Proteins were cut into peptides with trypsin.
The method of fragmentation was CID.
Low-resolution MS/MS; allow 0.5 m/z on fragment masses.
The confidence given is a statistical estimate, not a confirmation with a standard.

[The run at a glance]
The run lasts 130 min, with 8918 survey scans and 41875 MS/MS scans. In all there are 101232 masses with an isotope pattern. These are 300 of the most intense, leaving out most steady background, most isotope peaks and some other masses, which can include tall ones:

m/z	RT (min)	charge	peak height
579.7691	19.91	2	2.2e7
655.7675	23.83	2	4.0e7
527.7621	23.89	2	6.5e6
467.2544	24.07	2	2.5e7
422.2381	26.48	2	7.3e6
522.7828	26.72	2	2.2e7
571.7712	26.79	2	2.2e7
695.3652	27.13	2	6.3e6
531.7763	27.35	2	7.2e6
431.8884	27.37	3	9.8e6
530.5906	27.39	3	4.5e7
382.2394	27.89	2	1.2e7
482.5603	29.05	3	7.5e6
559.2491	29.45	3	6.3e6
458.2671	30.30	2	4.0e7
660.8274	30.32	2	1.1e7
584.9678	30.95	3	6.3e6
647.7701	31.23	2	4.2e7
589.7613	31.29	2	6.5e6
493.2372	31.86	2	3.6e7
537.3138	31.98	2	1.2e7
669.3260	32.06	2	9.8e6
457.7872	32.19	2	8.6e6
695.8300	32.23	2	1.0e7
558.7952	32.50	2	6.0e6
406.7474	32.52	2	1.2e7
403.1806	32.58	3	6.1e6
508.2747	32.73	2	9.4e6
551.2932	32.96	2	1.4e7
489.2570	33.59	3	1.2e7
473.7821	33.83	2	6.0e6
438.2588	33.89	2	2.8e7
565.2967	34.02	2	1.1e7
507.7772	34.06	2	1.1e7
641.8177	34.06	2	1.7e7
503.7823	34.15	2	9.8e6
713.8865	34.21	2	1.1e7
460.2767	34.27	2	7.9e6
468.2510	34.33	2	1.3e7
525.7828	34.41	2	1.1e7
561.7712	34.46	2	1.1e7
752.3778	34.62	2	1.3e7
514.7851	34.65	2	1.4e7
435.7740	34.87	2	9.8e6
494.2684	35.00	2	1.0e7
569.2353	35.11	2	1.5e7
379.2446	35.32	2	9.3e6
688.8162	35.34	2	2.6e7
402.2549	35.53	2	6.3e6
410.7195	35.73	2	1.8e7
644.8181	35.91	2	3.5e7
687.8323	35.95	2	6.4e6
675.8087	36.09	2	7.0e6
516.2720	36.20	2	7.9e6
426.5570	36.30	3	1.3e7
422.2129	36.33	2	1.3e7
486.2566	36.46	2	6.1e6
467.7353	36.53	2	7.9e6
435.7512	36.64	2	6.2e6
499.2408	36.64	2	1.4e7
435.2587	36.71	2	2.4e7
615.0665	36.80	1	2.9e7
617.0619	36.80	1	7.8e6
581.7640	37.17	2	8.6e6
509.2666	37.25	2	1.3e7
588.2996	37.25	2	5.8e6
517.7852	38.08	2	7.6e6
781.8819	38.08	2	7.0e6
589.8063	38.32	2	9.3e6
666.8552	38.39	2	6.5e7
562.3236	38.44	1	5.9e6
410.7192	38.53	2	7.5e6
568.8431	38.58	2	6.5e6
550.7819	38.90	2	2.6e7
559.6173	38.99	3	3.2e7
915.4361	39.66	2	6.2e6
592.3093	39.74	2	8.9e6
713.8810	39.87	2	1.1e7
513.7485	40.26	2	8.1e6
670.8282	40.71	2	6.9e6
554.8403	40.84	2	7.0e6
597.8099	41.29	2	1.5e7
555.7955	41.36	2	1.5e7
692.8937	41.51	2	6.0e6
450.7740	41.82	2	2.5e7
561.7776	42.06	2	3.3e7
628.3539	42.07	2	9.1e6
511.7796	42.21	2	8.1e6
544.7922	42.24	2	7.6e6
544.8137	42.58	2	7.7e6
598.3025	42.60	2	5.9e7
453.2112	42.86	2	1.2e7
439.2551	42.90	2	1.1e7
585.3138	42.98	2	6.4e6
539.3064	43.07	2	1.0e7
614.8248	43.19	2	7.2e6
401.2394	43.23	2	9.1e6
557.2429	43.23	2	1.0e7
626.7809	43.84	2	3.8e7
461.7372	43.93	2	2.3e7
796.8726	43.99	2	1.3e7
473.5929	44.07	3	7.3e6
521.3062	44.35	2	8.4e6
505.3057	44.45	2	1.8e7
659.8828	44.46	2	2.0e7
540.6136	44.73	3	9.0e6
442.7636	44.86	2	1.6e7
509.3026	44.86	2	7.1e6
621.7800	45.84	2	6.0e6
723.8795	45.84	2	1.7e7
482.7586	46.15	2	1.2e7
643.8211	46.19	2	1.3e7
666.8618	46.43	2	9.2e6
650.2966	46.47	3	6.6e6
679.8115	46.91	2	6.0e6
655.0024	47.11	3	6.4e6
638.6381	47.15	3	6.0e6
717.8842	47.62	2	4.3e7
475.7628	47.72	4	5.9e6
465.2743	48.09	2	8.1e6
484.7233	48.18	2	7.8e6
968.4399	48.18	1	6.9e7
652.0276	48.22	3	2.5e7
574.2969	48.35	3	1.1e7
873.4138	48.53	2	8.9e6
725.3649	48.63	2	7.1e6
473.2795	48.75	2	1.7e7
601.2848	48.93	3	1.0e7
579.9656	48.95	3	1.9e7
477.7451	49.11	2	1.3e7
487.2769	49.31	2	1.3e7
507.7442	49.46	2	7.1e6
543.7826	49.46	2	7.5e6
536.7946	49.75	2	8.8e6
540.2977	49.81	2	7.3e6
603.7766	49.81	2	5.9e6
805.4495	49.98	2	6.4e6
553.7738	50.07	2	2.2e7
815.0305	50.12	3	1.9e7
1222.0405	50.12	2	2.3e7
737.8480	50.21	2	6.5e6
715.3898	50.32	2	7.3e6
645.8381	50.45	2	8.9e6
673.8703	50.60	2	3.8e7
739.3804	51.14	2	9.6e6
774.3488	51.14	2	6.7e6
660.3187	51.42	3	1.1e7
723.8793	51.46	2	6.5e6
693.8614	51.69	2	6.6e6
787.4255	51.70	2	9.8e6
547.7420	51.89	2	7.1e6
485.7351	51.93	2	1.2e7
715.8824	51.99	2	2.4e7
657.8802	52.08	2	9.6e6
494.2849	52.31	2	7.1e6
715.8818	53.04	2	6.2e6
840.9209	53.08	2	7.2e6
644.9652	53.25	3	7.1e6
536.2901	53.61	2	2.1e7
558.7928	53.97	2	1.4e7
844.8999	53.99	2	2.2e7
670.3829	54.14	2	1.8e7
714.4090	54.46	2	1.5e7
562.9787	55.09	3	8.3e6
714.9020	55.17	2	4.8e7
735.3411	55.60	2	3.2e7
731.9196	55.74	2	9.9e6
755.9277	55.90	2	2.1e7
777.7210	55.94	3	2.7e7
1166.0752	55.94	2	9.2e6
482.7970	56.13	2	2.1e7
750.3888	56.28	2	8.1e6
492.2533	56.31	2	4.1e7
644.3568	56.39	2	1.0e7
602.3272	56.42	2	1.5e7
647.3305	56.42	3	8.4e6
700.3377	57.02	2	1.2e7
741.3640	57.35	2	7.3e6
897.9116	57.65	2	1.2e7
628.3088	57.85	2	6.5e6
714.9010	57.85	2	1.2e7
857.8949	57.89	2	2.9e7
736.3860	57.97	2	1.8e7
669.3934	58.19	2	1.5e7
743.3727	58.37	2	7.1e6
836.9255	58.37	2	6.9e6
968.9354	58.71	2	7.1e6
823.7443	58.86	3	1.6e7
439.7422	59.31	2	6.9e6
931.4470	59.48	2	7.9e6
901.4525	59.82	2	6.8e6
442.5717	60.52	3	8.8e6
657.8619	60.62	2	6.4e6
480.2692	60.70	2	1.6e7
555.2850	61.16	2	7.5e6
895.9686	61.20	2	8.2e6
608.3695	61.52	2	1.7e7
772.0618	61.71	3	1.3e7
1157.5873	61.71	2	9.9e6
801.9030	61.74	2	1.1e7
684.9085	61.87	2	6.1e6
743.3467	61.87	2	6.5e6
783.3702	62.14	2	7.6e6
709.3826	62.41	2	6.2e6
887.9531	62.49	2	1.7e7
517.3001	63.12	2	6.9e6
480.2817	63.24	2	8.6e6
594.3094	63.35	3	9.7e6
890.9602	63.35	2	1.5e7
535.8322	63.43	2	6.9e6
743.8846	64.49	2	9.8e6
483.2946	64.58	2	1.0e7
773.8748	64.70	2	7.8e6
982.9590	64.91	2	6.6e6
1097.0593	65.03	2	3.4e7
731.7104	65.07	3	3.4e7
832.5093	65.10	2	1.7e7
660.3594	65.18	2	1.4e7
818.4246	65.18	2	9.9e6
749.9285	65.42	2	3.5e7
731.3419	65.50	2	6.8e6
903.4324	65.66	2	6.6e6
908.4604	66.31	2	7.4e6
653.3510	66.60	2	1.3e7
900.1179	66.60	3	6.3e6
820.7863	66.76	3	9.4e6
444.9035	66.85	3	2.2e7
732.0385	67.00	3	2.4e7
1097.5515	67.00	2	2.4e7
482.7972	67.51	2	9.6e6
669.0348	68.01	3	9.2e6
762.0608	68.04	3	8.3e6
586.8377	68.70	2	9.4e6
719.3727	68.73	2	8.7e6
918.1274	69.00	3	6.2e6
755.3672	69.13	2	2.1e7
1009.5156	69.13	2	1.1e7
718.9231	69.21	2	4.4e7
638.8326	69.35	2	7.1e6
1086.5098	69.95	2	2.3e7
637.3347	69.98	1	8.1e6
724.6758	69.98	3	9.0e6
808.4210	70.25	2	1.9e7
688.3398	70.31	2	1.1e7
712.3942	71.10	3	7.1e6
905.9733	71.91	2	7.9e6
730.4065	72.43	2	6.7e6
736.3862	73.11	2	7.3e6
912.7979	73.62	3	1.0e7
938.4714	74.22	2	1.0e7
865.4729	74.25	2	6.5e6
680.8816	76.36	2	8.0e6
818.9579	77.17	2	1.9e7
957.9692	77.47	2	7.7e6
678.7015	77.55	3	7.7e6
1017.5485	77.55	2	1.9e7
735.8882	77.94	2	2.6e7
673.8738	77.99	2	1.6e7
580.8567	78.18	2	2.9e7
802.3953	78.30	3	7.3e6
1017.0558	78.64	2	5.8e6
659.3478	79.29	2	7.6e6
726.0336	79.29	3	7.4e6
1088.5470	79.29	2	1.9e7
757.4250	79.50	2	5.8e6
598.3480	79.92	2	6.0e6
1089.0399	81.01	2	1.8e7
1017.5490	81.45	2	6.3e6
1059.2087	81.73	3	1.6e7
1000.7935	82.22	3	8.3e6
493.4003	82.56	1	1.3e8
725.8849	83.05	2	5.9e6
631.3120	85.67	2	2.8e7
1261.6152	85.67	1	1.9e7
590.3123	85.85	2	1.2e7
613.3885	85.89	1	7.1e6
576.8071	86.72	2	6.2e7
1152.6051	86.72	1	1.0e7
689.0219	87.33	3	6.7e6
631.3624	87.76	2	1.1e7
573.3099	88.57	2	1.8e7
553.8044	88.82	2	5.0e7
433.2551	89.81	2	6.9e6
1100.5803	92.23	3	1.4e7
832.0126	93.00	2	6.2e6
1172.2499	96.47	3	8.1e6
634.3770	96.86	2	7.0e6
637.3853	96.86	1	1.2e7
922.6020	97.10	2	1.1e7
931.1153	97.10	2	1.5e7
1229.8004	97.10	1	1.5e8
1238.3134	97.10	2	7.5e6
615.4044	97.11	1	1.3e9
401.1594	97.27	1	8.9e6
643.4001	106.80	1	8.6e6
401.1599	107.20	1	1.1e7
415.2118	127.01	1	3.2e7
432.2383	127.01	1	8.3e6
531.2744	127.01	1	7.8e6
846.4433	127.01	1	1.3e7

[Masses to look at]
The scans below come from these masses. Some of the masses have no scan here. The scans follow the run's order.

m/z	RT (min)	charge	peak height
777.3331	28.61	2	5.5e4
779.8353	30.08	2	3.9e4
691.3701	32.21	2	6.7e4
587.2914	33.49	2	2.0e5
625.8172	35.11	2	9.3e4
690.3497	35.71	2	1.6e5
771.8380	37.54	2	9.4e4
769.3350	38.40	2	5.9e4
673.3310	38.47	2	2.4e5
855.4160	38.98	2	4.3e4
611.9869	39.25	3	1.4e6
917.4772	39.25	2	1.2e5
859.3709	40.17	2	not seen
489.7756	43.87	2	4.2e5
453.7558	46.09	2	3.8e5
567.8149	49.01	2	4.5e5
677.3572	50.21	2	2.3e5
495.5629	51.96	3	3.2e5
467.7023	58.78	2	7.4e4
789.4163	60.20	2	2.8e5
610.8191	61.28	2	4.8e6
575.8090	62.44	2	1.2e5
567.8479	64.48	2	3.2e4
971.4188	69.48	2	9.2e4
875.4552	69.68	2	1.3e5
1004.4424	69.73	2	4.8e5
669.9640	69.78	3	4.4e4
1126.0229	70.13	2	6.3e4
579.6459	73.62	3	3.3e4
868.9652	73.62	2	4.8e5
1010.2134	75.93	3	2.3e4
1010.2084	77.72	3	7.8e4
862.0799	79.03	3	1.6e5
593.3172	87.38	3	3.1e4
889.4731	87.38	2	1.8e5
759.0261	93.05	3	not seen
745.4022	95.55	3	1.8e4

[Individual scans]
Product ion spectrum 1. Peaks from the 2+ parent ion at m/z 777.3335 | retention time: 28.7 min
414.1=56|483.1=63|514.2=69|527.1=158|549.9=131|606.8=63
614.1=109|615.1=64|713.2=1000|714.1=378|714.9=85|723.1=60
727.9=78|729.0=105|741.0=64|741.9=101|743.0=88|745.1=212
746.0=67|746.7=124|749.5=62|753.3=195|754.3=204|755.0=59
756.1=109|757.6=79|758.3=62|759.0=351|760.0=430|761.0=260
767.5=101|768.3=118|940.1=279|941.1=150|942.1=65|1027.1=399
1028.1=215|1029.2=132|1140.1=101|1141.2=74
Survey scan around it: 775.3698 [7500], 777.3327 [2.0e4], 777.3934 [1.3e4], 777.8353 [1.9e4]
Possible identities:
#1 AGADVISPSDM(ox)M(ox)DGR, 90%
Explained peaks:
m/z 713.2: y13²⁺
m/z 1027.1: y9
m/z 940.1: y8
m/z 1028.1: y9+i
m/z 527.1: b6
m/z 941.1: y8+i
m/z 768.3: p-H2O²⁺
m/z 614.1: b7
m/z 756.1: y6
m/z 1140.1: y10
m/z 741.9: y14²⁺
m/z 1141.2: y10+i
m/z 514.2: y9²⁺
m/z 414.1: b5

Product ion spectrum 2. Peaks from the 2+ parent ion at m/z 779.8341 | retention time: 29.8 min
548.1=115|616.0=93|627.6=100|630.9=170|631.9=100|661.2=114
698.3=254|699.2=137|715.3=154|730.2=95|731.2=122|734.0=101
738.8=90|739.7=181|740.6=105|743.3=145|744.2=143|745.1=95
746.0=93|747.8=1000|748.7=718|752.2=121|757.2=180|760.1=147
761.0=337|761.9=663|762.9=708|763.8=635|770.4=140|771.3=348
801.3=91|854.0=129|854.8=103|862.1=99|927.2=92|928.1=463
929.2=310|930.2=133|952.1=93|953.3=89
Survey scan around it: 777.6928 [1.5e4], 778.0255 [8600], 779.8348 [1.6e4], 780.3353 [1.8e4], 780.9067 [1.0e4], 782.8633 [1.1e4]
Possible identities:
#1 YPDAC(cam)GSM(ox)LTQSGR, 90%
Explained peaks:
m/z 771.3: p-H2O²⁺
m/z 661.2: y6

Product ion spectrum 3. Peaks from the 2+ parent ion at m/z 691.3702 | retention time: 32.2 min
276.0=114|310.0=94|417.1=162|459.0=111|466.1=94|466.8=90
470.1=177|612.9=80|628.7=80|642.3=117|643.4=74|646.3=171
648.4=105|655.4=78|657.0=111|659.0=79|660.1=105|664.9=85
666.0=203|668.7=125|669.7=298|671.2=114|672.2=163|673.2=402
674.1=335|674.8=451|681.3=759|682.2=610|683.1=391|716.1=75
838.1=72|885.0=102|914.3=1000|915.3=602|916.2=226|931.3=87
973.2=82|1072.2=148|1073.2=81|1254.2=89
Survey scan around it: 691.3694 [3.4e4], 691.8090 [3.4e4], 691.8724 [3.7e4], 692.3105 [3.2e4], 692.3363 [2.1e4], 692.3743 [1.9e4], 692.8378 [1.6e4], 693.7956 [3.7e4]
Possible identities:
#1 KGGLSTGDVSAVYK, 90%
Explained peaks:
m/z 648.4: y6-H2O
m/z 310.0: y2
m/z 716.1: b8

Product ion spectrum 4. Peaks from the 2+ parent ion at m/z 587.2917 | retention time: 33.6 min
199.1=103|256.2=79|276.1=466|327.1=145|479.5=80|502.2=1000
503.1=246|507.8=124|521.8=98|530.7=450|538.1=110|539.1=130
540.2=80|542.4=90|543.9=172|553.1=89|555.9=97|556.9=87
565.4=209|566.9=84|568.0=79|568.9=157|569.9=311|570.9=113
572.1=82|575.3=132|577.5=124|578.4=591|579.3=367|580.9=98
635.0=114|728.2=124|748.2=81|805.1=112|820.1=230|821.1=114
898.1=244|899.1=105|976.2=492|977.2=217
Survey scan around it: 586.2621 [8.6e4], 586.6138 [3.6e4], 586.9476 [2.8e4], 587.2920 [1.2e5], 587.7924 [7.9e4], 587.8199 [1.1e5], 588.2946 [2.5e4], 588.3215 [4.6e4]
Possible identities:
#1 IGPTGLEDDTR, 99%
Explained peaks:
m/z 502.2: y9²⁺
m/z 578.4: p-H2O²⁺
m/z 276.1: y2
m/z 530.7: y10²⁺
m/z 898.1: b9
m/z 539.1: b6
m/z 635.0: y5
m/z 805.1: y7
m/z 899.1: b9+i
m/z 748.2: y6

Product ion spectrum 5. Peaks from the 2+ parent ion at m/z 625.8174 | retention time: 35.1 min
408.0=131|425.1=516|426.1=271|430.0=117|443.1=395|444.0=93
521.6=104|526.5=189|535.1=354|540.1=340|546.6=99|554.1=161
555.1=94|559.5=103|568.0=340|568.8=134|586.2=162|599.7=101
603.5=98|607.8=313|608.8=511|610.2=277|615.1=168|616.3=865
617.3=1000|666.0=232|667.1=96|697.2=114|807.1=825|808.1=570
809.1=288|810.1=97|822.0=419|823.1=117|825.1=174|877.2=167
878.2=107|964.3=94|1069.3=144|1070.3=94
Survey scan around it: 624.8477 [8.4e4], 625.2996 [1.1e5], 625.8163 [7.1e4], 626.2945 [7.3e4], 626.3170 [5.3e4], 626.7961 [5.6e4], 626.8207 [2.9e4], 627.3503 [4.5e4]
Possible identities:
#1 GTQSPIIKDEY, 99%
Explained peaks:
m/z 535.1: b10²⁺
m/z 825.1: b8
m/z 877.2: y7
m/z 554.1: y4
m/z 1069.3: b10
m/z 697.2: b7
m/z 878.2: y7+i
m/z 546.6: y9²⁺
m/z 1070.3: b10+i
m/z 964.3: y8

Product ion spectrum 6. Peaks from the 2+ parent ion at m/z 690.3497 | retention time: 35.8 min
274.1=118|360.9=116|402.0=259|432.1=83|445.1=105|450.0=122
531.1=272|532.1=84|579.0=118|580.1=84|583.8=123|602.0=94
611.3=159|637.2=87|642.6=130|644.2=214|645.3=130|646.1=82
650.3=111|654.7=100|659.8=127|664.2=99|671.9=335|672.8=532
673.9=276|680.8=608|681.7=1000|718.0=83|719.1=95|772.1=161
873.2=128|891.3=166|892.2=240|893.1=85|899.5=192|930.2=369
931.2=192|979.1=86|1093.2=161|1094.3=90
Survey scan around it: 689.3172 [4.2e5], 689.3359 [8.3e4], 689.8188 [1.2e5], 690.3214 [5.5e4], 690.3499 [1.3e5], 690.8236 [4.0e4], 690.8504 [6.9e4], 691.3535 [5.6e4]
Possible identities:
#1 ASQYGTQLEGAVR, 99%
Explained peaks:
m/z 930.2: y9
m/z 531.1: y5
m/z 402.0: y4
m/z 644.2: y6
m/z 931.2: y9+i
m/z 772.1: y7
m/z 1093.2: y10
m/z 611.3: y11²⁺
m/z 873.2: y8
m/z 450.0: b4
m/z 274.1: y2
m/z 654.7: y12²⁺
m/z 719.1: b7-NH3
m/z 1094.3: y10+i
m/z 532.1: y5+i
m/z 718.0: b7-H2O
m/z 432.1: b4-H2O

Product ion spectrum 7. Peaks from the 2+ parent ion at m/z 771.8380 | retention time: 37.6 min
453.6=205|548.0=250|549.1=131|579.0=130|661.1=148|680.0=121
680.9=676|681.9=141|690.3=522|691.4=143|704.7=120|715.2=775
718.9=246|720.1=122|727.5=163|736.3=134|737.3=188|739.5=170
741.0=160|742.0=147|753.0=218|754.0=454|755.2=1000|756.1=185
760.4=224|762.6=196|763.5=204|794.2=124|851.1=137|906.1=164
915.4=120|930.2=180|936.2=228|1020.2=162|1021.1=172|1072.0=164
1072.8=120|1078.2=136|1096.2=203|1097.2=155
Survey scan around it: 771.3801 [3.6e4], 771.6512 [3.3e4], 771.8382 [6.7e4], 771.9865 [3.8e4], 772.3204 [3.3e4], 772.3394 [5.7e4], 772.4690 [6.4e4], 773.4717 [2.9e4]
Possible identities:
#1 YPDAC(cam)GSMLTQSGR, 90%
Explained peaks:
m/z 690.3: y13²⁺
m/z 548.0: y5
m/z 936.2: y9
m/z 1096.2: y10 or b10
m/z 762.6: p-H2O²⁺
m/z 661.1: y6
m/z 1078.2: b10-H2O or y10-H2O
m/z 579.0: a5

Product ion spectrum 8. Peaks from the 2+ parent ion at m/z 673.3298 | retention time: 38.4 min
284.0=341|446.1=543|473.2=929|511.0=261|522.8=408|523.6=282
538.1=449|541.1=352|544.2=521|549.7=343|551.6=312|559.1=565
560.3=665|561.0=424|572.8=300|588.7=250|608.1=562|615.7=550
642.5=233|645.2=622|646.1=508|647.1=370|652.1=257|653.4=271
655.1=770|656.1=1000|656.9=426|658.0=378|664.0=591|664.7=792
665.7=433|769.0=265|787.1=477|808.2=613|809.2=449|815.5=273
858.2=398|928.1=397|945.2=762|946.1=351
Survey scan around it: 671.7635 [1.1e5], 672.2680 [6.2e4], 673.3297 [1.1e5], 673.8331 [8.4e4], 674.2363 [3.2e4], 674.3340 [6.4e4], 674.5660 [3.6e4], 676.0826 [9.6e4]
Possible identities:
#1 DSVVHYGGPTWK, 95%
Explained peaks:
m/z 473.2: y8²⁺
m/z 945.2: y8
m/z 645.2: y6
m/z 808.2: y7
m/z 664.0: p-H2O²⁺
m/z 615.7: y11²⁺
m/z 538.1: b5
m/z 522.8: y9²⁺
m/z 946.1: y8+i
m/z 284.0: b3-H2O

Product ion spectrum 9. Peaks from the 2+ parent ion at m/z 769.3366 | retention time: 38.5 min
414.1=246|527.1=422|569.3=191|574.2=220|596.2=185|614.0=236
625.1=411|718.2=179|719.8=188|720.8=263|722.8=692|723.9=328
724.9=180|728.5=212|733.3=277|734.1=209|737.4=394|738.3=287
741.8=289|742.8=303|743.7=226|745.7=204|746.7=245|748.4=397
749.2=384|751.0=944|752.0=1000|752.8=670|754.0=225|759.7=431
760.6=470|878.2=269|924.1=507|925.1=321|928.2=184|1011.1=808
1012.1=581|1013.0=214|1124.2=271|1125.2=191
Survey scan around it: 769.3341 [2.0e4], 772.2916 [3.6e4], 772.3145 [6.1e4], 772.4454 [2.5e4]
Compared with scan 1, this peptide measures about 15.99 Da lighter. Recurring here: scan 1's b5, b6 and b7. Moved by the same mass: scan 1's y8 to 924.1, y9 to 1011.1, y10 to 1124.2.
Possible identities:
#1 AGADVISPSDMM(ox)DGR, 60%
#2 AGADVISPSDM(ox)MDGR, 30%
Explained peaks, assuming the first:
m/z 1011.1: y9
m/z 1012.1: y9+i
m/z 924.1: y8
m/z 527.1: b6
m/z 625.1: y5
m/z 925.1: y8+i
m/z 1124.2: y10
m/z 414.1: b5
m/z 614.0: b7
m/z 1125.2: y10+i
m/z 596.2: b7-H2O

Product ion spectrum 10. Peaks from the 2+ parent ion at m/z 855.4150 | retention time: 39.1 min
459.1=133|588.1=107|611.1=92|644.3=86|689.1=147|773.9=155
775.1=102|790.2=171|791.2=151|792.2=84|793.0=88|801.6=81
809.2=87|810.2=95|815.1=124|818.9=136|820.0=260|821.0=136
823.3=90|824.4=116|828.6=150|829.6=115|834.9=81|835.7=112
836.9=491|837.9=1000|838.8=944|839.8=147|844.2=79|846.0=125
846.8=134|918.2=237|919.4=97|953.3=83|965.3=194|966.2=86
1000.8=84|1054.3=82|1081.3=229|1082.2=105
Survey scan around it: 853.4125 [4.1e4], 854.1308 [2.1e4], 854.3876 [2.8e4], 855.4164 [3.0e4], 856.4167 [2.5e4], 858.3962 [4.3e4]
Possible identities:
#1 ELEEQYQTTEAQLK, 99%
Explained peaks:
m/z 918.2: y8
m/z 1081.3: y9
m/z 790.2: y7
m/z 689.1: y6
m/z 459.1: y4
m/z 588.1: y5
m/z 1082.2: y9+i
m/z 919.4: y8+i
m/z 611.1: b5-H2O

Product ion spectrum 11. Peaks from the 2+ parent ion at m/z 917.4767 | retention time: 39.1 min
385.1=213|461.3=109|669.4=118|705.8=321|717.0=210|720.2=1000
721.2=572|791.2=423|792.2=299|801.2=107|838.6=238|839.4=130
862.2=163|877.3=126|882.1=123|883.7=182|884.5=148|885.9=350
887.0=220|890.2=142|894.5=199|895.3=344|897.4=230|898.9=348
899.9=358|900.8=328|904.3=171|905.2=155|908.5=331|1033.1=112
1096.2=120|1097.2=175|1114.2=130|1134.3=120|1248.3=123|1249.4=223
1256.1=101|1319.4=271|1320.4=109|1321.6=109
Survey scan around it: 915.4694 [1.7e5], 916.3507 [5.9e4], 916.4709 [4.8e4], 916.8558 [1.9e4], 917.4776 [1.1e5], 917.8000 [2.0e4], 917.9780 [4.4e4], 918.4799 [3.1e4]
Possible identities:
#1 SAQDIANTELAPTHPIR, 99%
Explained peaks:
m/z 720.2: y6
m/z 721.2: y6+i
m/z 791.2: y7
m/z 908.5: p-H2O²⁺
m/z 385.1: y3
m/z 717.0: y13²⁺
m/z 904.3: y8
m/z 1114.2: b11
m/z 801.2: b8

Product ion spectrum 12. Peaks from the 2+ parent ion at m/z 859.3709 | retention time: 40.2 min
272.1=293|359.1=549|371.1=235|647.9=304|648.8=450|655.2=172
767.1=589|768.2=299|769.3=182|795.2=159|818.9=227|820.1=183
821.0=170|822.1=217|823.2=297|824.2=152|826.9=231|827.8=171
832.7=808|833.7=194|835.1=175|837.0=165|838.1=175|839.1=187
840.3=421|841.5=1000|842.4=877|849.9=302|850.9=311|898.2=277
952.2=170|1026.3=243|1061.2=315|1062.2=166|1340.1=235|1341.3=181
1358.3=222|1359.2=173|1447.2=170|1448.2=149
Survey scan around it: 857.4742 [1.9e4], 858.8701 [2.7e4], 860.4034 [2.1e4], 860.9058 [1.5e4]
Possible identities: no confident match

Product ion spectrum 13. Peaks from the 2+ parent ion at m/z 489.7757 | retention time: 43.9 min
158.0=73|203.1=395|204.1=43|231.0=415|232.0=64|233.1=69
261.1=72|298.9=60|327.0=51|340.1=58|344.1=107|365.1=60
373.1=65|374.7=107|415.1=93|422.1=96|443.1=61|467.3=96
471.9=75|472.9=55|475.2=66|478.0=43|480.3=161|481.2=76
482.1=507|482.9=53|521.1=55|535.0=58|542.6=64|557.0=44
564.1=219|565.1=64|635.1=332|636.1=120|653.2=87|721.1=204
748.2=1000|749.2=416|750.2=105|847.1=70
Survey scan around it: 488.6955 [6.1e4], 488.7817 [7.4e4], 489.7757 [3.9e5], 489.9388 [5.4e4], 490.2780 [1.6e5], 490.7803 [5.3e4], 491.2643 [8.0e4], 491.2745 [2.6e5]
Possible identities:
#1 MVIAAAGAFK, 99%
Explained peaks:
m/z 748.2: y8
m/z 749.2: y8+i
m/z 231.0: b2
m/z 203.1: a2
m/z 635.1: y7
m/z 564.1: y6
m/z 636.1: y7+i
m/z 374.7: y8²⁺
m/z 344.1: b3
m/z 422.1: y4
m/z 415.1: b4
m/z 475.2: y5-H2O
m/z 565.1: y6+i
m/z 365.1: y3
m/z 557.0: b6

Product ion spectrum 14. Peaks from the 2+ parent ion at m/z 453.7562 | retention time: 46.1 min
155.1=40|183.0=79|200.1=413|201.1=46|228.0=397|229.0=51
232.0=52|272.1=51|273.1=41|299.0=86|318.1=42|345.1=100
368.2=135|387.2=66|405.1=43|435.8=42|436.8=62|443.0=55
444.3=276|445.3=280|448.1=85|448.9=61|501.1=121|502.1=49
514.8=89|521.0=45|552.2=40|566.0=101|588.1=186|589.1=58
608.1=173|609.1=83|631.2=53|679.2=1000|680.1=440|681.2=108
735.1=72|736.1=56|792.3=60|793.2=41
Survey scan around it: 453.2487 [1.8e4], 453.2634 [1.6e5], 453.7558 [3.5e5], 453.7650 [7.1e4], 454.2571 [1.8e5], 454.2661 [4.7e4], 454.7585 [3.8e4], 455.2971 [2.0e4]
Possible identities:
#1 NLASNLFK, 90%
Explained peaks:
m/z 679.2: y6
m/z 680.1: y6+i
m/z 200.1: a2
m/z 228.0: b2
m/z 444.3: p-H2O²⁺
m/z 608.1: y5
m/z 368.2: b4-H2O
m/z 299.0: b3
m/z 609.1: y5+i
m/z 792.3: y7

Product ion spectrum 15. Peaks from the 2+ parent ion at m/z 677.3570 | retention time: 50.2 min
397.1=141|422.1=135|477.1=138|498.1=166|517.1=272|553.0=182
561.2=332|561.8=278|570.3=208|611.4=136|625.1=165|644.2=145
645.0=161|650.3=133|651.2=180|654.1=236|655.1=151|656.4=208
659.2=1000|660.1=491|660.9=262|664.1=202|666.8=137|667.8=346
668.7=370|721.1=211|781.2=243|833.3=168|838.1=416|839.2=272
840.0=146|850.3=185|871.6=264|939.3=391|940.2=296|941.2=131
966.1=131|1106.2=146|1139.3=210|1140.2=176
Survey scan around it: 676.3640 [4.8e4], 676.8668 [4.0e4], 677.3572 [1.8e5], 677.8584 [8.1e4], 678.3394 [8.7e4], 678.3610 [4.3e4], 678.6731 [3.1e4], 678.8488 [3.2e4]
Possible identities:
#1 ITTVTGVEMFQK, 99%
Explained peaks:
m/z 838.1: y7
m/z 939.3: y8
m/z 561.2: y10-H2O²⁺
m/z 940.2: y8+i
m/z 839.2: y7+i
m/z 781.2: y6
m/z 654.1: b7-H2O
m/z 1139.3: y10
m/z 570.3: y10²⁺
m/z 664.1: y5-H2O
m/z 553.0: y4
m/z 1140.2: y10+i
m/z 498.1: b5-H2O
m/z 644.2: a7
m/z 397.1: b4-H2O
m/z 422.1: y3

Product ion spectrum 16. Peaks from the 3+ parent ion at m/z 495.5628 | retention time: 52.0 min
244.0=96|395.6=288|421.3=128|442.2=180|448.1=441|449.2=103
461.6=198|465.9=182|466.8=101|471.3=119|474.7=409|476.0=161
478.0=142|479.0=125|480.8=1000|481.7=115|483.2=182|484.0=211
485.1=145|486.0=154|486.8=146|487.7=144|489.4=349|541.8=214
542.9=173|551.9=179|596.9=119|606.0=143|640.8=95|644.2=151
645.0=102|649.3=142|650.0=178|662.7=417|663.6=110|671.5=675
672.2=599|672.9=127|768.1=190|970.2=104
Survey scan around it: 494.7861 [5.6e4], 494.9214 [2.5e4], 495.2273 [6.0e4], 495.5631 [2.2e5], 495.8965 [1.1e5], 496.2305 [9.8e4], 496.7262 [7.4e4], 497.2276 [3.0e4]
Possible identities: no reliable match

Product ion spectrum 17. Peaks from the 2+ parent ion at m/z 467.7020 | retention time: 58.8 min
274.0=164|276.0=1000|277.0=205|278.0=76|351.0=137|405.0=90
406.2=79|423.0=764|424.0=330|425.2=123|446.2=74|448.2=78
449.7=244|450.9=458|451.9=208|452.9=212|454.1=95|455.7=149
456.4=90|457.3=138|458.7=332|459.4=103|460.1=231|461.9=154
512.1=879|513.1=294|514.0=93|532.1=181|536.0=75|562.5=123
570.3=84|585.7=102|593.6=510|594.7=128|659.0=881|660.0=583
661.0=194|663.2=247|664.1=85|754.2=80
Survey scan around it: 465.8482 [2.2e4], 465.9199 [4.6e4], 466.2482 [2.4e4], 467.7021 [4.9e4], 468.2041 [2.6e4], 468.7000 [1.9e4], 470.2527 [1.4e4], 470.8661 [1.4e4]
Possible identities:
#1 DPEGLFPC(cam), 95%
Explained peaks:
m/z 276.0: y2
m/z 659.0: b6
m/z 512.1: b5
m/z 423.0: y3
m/z 458.7: p-H2O²⁺
m/z 513.1: b5+i
m/z 405.0: y3-H2O
m/z 536.0: y4

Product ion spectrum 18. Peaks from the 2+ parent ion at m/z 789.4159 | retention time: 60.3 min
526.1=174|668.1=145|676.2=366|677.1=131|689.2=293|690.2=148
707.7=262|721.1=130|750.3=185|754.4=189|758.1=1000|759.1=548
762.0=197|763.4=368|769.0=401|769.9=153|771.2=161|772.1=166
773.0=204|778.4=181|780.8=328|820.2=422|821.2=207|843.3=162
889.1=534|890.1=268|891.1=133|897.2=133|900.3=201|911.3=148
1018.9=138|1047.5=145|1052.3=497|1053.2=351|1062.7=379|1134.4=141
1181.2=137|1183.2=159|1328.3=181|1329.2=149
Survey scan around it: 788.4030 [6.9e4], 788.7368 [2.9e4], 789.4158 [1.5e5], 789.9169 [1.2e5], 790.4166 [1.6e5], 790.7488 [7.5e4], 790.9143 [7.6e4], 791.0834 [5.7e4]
Possible identities:
#1 LLVAEYMPNDTLAK, 90%
Explained peaks:
m/z 758.1: y7
m/z 759.1: y7+i
m/z 889.1: y8
m/z 1052.3: y9
m/z 820.2: b7
m/z 676.2: y12²⁺
m/z 1053.2: y9+i
m/z 689.2: b6
m/z 890.1: y8+i
m/z 821.2: b7+i
m/z 526.1: b5
m/z 690.2: b6+i

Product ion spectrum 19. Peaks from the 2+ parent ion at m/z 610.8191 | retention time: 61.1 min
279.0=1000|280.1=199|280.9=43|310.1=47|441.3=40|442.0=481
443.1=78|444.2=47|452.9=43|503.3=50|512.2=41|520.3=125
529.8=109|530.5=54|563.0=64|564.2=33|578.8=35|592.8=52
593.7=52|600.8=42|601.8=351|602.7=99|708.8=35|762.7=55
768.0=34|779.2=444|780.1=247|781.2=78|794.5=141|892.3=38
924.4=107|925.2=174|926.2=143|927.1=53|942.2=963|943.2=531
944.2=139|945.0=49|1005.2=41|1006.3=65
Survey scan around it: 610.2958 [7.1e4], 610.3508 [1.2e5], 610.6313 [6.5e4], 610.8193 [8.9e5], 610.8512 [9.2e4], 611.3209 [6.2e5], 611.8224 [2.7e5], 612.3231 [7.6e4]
Possible identities:
#1 QIGVNGPIYPY, 30%
Explained peaks:
m/z 279.0: y2
m/z 942.2: b9
m/z 943.2: b9+i
m/z 442.0: y3
m/z 779.2: b8
m/z 601.8: p-H2O²⁺
m/z 780.1: b8+i
m/z 925.2: b9-NH3
m/z 924.4: b9-H2O
m/z 443.1: y3+i
m/z 512.2: b5

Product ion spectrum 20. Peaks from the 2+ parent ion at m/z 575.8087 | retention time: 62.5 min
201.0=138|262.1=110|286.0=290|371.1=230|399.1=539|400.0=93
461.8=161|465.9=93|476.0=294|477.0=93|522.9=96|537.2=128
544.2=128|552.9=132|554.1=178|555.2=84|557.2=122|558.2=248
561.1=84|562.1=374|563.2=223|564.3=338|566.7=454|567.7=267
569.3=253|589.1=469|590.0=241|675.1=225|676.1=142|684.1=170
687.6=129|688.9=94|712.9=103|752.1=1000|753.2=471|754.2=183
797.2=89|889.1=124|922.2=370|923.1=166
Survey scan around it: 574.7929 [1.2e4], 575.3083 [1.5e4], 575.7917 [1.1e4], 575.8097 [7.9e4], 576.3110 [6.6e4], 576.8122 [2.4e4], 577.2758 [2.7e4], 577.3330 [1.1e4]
Possible identities:
#1 DLGLYLDVSR, 99%
Explained peaks:
m/z 752.1: y6
m/z 399.1: b4
m/z 753.2: y6+i
m/z 589.1: y5
m/z 566.7: p-H2O²⁺
m/z 562.1: b5
m/z 922.2: y8
m/z 476.0: y4
m/z 286.0: b3
m/z 590.0: y5+i
m/z 371.1: a4
m/z 675.1: b6
m/z 923.1: y8+i
m/z 461.8: y8²⁺
m/z 201.0: a2
m/z 889.1: b8
m/z 262.1: y2
m/z 400.0: b4+i
m/z 477.0: y4+i

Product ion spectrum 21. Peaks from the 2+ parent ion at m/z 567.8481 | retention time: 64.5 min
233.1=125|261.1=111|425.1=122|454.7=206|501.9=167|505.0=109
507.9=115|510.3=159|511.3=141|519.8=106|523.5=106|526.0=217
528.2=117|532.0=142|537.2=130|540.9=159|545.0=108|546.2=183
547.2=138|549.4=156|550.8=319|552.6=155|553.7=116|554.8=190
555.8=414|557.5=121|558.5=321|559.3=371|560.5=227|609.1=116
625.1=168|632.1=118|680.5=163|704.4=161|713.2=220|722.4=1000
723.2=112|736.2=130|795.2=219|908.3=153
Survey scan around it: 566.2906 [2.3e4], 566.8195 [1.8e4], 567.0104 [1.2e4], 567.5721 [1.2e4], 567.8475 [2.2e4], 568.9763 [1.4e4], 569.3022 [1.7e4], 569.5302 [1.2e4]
Possible identities:
#1 LLVALVSTYR, 90%
Explained peaks:
m/z 558.5: p-H2O²⁺
m/z 526.0: y4
m/z 454.7: y8²⁺
m/z 625.1: y5
m/z 510.3: b5
m/z 908.3: y8
m/z 609.1: b6

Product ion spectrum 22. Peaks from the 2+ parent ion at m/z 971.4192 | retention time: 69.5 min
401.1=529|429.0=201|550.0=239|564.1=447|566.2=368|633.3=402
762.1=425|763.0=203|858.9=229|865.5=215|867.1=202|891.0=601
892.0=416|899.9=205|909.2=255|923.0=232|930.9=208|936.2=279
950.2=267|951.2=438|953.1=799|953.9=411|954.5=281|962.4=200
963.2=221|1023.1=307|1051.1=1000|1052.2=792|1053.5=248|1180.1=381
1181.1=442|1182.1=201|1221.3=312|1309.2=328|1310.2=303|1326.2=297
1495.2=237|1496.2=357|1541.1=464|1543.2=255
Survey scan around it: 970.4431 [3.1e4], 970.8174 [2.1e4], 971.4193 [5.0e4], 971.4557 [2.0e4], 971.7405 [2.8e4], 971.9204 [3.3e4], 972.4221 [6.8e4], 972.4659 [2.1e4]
Possible identities:
#1 DPSFWEEPNEFYPER, 99%
Explained peaks:
m/z 1051.1: y8
m/z 1052.2: y8+i
m/z 891.0: b7
m/z 401.1: y3
m/z 564.1: y4
m/z 762.1: b6
m/z 892.0: b7+i
m/z 633.3: b5
m/z 1180.1: y9
m/z 1309.2: y10
m/z 1310.2: y10+i
m/z 954.5: y7
m/z 936.2: y7-H2O
m/z 1495.2: y11
m/z 963.2: p-NH3²⁺
m/z 865.5: y13²⁺
m/z 763.0: b6+i
m/z 429.0: b4-H2O
m/z 962.4: p-H2O²⁺

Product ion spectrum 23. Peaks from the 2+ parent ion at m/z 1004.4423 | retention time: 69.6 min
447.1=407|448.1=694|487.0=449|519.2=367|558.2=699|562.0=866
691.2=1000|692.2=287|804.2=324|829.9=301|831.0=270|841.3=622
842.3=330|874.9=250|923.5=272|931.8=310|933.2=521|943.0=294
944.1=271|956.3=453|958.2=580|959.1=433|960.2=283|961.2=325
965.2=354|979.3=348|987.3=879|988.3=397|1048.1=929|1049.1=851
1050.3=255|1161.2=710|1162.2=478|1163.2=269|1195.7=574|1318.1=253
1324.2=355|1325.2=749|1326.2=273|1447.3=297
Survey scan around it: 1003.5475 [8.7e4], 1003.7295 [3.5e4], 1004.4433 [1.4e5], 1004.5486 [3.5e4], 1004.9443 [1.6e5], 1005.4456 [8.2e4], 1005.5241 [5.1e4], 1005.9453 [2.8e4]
Possible identities:
#1 YYGGNEYIDEIENLC(cam)R, 99%
Explained peaks:
m/z 691.2: y5
m/z 1048.1: y8
m/z 562.0: y4
m/z 1161.2: y9
m/z 448.1: y3
m/z 841.3: y14²⁺
m/z 933.2: y7
m/z 1162.2: y9+i
m/z 1324.2: y10
m/z 804.2: y6
m/z 943.0: b8-NH3
m/z 692.2: y5+i

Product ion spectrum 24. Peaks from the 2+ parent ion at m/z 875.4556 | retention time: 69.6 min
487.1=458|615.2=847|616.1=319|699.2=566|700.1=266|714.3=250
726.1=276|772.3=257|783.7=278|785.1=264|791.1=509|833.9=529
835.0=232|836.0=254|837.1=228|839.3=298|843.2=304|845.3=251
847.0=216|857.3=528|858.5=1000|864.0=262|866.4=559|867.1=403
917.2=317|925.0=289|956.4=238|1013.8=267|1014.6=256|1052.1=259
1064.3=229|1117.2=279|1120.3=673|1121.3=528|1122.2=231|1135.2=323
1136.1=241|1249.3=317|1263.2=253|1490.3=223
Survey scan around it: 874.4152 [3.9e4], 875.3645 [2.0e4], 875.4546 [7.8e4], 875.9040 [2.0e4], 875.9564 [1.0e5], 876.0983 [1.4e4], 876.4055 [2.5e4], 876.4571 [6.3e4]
Possible identities:
#1 AIDTTGAGDSFVGALLNK, 90%
Explained peaks:
m/z 615.2: y6
m/z 1120.3: y11
m/z 866.4: p-H2O²⁺
m/z 1121.3: y11+i
m/z 487.1: y4
m/z 867.1: p-NH3²⁺
m/z 1135.2: b12
m/z 616.1: y6+i
m/z 843.2: y8-H2O
m/z 1117.2: b12-H2O
m/z 783.7: y16²⁺
m/z 726.1: y15²⁺
m/z 1263.2: b14
m/z 714.3: y7
m/z 1136.1: b12+i

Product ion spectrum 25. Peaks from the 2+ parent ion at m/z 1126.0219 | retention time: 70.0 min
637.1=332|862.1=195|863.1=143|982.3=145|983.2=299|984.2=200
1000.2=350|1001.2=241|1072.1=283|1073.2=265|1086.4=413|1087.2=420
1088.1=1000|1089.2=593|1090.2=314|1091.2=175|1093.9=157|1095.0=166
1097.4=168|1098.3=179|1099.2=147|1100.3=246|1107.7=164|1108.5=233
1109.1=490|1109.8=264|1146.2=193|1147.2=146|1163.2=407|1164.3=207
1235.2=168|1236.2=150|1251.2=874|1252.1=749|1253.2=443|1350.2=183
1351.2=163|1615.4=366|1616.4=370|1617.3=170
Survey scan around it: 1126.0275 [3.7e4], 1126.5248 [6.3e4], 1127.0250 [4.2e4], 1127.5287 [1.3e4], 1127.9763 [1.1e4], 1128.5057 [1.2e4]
Possible identities:
#1 LNNIEVSMVYPEPWC(cam)M(ox)PR, 45%
Explained peaks:
m/z 1088.1: y8
m/z 1251.2: y9
m/z 1252.1: y9+i
m/z 1089.2: y8+i
m/z 1163.2: b10
m/z 1000.2: b9
m/z 983.2: b9-NH3
m/z 1001.2: b9+i
m/z 1164.3: b10+i
m/z 984.2: b9-NH3+i
m/z 862.1: y6
m/z 1146.2: b10-NH3
m/z 1350.2: y10
m/z 1351.2: y10+i
m/z 1147.2: b10-NH3+i
m/z 982.3: b9-H2O

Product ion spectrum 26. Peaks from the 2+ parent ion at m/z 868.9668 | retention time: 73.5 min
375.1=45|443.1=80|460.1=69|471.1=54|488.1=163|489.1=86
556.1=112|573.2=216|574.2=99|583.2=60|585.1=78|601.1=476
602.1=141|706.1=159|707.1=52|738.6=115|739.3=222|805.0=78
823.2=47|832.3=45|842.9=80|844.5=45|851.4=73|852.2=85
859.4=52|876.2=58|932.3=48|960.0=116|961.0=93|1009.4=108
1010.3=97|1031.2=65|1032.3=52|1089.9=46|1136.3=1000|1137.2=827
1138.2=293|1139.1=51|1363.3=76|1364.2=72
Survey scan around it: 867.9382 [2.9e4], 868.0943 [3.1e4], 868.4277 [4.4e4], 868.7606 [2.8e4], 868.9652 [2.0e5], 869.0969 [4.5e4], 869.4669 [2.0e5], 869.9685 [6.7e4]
Possible identities:
#1 LFIGGLPYAVDDTSLR, 99%
Explained peaks:
m/z 1136.3: y10
m/z 1137.2: y10+i
m/z 601.1: b6
m/z 573.2: a6
m/z 488.1: b5
m/z 706.1: y6
m/z 602.1: b6+i
m/z 738.6: y14²⁺
m/z 805.0: y7
m/z 1363.3: y13
m/z 1364.2: y13+i
m/z 460.1: a5
m/z 1031.2: b10
m/z 583.2: b6-H2O
m/z 876.2: y8
m/z 471.1: b5-NH3
m/z 707.1: y6+i
m/z 1032.3: b10+i
m/z 932.3: b9
m/z 375.1: y3

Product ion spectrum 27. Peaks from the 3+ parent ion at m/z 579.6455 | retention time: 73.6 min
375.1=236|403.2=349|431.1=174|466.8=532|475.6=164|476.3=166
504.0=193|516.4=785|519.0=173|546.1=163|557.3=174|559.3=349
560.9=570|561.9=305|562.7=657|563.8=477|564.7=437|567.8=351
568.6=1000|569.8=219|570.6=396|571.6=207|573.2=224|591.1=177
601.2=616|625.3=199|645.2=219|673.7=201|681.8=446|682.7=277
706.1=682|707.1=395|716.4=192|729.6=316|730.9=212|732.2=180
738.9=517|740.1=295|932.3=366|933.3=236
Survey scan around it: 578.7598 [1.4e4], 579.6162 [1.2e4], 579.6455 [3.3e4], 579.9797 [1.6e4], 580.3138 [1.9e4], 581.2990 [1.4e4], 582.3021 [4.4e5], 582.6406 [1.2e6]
The same neutral mass as scan 26, at another charge and at about the same time. Recurring here: scan 26's b6, b9, y3, y6 and y14²⁺.
Possible identities:
#1 LFIGGLPYAVDDTSLR, 99%
Explained peaks:
m/z 568.6: y10²⁺
m/z 516.4: b10²⁺
m/z 706.1: y6
m/z 601.2: b6
m/z 466.8: b9²⁺
m/z 738.9: y14²⁺
m/z 681.8: b13²⁺
m/z 707.1: y6+i
m/z 932.3: b9
m/z 375.1: y3
m/z 933.3: b9+i
m/z 625.3: y11²⁺
m/z 716.4: b14-H2O²⁺
m/z 591.1: y5
m/z 431.1: b4 or b8²⁺
m/z 476.3: y4

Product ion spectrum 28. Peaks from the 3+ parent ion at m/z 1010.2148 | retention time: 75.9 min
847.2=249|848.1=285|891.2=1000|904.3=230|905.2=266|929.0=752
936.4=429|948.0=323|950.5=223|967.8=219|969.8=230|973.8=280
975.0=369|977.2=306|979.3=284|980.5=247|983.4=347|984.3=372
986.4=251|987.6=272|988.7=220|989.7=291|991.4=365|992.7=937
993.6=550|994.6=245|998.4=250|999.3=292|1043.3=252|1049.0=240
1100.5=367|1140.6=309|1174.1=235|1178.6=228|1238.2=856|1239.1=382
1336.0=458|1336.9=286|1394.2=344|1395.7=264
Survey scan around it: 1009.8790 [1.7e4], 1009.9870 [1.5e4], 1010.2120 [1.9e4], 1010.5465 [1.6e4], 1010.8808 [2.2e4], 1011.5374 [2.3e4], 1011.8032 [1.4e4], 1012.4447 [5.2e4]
Possible identities:
#1 QIVLVGSMGGTNPNHPLNALGNGNILIWK at M+1, 55%
Explained peaks:
m/z 1238.2: y24²⁺
m/z 936.4: y17²⁺
m/z 1100.5: y21²⁺
m/z 1394.2: y27²⁺
m/z 1178.6: b24²⁺

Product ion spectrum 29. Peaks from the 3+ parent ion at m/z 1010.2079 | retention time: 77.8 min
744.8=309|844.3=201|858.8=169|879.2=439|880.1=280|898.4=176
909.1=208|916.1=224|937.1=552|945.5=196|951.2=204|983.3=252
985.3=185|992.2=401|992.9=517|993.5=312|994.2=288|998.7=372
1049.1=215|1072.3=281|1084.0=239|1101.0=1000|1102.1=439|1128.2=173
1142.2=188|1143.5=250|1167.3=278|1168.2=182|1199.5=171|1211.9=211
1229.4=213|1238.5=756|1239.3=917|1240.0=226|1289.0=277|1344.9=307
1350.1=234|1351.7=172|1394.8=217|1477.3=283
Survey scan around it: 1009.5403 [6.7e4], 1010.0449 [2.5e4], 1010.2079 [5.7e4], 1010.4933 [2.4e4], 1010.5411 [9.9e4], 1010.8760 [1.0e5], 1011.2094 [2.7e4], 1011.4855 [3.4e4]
Possible identities:
#1 QIVLVGSMGGTNPNHPLNALGN(deam)GNILIWK, 50%
#2 QIVLVGSMGGTNPNHPLNALGNGN(deam)ILIWK, 20%
#3 QIVLVGSMGGTNPN(deam)HPLNALGNGNILIWK, 5%
Explained peaks, assuming the first:
m/z 1101.0: y21²⁺
m/z 1238.5: y24²⁺
m/z 998.7: b20-H2O²⁺
m/z 993.5: y18²⁺
m/z 1344.9: y26²⁺
m/z 951.2: b19²⁺
m/z 1199.5: y11
m/z 858.8: b17²⁺

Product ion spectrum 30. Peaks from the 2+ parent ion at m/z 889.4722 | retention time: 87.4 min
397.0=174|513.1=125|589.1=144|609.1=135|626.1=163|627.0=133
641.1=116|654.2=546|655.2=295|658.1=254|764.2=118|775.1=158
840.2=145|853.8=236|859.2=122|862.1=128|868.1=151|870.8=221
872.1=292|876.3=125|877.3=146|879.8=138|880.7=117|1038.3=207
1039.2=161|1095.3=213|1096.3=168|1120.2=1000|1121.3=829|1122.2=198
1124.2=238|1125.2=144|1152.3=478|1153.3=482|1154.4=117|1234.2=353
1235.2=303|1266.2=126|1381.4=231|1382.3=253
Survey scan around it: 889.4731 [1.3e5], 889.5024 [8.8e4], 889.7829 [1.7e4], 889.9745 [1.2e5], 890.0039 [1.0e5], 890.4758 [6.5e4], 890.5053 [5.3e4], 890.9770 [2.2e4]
Possible identities:
#1 APVEFNPFTSVLDTLK, 90%
Explained peaks:
m/z 1120.2: y10
m/z 1121.3: y10+i
m/z 1234.2: y11
m/z 1235.2: y11+i
m/z 658.1: b6
m/z 853.8: y15²⁺
m/z 1381.4: y12
m/z 397.0: b4
m/z 775.1: y7
m/z 589.1: y5
m/z 876.3: y8
m/z 859.2: y8-NH3
m/z 641.1: b6-NH3

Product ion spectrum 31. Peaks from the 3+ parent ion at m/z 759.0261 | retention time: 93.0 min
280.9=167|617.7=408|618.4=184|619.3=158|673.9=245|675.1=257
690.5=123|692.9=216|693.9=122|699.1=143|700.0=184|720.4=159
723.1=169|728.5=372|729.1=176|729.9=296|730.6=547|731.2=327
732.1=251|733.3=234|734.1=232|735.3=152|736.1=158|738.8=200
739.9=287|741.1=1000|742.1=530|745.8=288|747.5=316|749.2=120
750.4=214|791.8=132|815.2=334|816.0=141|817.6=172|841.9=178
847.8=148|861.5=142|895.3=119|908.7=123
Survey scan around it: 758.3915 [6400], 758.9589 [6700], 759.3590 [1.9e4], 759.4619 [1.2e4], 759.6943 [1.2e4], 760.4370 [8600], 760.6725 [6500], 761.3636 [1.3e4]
Possible identities: unidentified

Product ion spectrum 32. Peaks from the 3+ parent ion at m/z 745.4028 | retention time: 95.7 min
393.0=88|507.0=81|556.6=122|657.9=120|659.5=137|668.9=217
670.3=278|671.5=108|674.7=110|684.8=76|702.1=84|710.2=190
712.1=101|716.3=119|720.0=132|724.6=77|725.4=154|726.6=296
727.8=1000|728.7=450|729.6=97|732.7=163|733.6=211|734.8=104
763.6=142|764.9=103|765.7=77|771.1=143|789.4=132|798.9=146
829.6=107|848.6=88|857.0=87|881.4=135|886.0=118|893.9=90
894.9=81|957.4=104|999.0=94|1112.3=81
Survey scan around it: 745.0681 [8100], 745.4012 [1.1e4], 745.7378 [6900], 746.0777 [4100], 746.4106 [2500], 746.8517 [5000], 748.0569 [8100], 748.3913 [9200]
Possible identities:
#1 APLYGTLIGLLNLENEEFAR at M+1, 80%
Explained peaks:
m/z 670.3: b13²⁺
m/z 716.3: b7
m/z 674.7: y11²⁺
m/z 829.6: b8
m/z 393.0: y3

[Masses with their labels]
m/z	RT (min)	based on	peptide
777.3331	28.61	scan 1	AGADVISPSDM(ox)M(ox)DGR
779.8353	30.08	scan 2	YPDAC(cam)GSM(ox)LTQSGR
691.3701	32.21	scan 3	KGGLSTGDVSAVYK
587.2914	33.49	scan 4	IGPTGLEDDTR
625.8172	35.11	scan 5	GTQSPIIKDEY
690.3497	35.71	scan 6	ASQYGTQLEGAVR
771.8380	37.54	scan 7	YPDAC(cam)GSMLTQSGR
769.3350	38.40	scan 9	AGADVISPSDMM(ox)DGR (site uncertain)
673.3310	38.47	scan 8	DSVVHYGGPTWK
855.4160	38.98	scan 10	ELEEQYQTTEAQLK
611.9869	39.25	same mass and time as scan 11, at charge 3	SAQDIANTELAPTHPIR
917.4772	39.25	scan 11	SAQDIANTELAPTHPIR
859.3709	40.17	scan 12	no label
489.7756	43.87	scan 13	MVIAAAGAFK
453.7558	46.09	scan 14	NLASNLFK
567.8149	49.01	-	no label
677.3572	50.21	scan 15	ITTVTGVEMFQK
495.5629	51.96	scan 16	no label
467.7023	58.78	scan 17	DPEGLFPC(cam)
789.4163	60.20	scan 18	LLVAEYMPNDTLAK
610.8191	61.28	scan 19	QIGVNGPIYPY (only a guess)
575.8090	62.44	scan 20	DLGLYLDVSR
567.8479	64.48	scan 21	LLVALVSTYR
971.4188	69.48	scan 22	DPSFWEEPNEFYPER
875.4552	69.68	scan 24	AIDTTGAGDSFVGALLNK
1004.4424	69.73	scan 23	YYGGNEYIDEIENLC(cam)R
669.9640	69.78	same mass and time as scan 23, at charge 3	YYGGNEYIDEIENLC(cam)R
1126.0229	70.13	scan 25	LNNIEVSMVYPEPWC(cam)M(ox)PR (only a guess)
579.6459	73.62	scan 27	LFIGGLPYAVDDTSLR
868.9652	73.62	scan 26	LFIGGLPYAVDDTSLR
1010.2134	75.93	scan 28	QIVLVGSMGGTNPNHPLNALGNGNILIWK at M+1 (uncertain)
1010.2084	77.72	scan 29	QIVLVGSMGGTNPNHPLNALGN(deam)GNILIWK (uncertain)
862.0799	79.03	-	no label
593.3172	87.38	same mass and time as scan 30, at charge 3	APVEFNPFTSVLDTLK
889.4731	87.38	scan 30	APVEFNPFTSVLDTLK
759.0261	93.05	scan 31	no label
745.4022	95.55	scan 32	APLYGTLIGLLNLENEEFAR at M+1 (uncertain)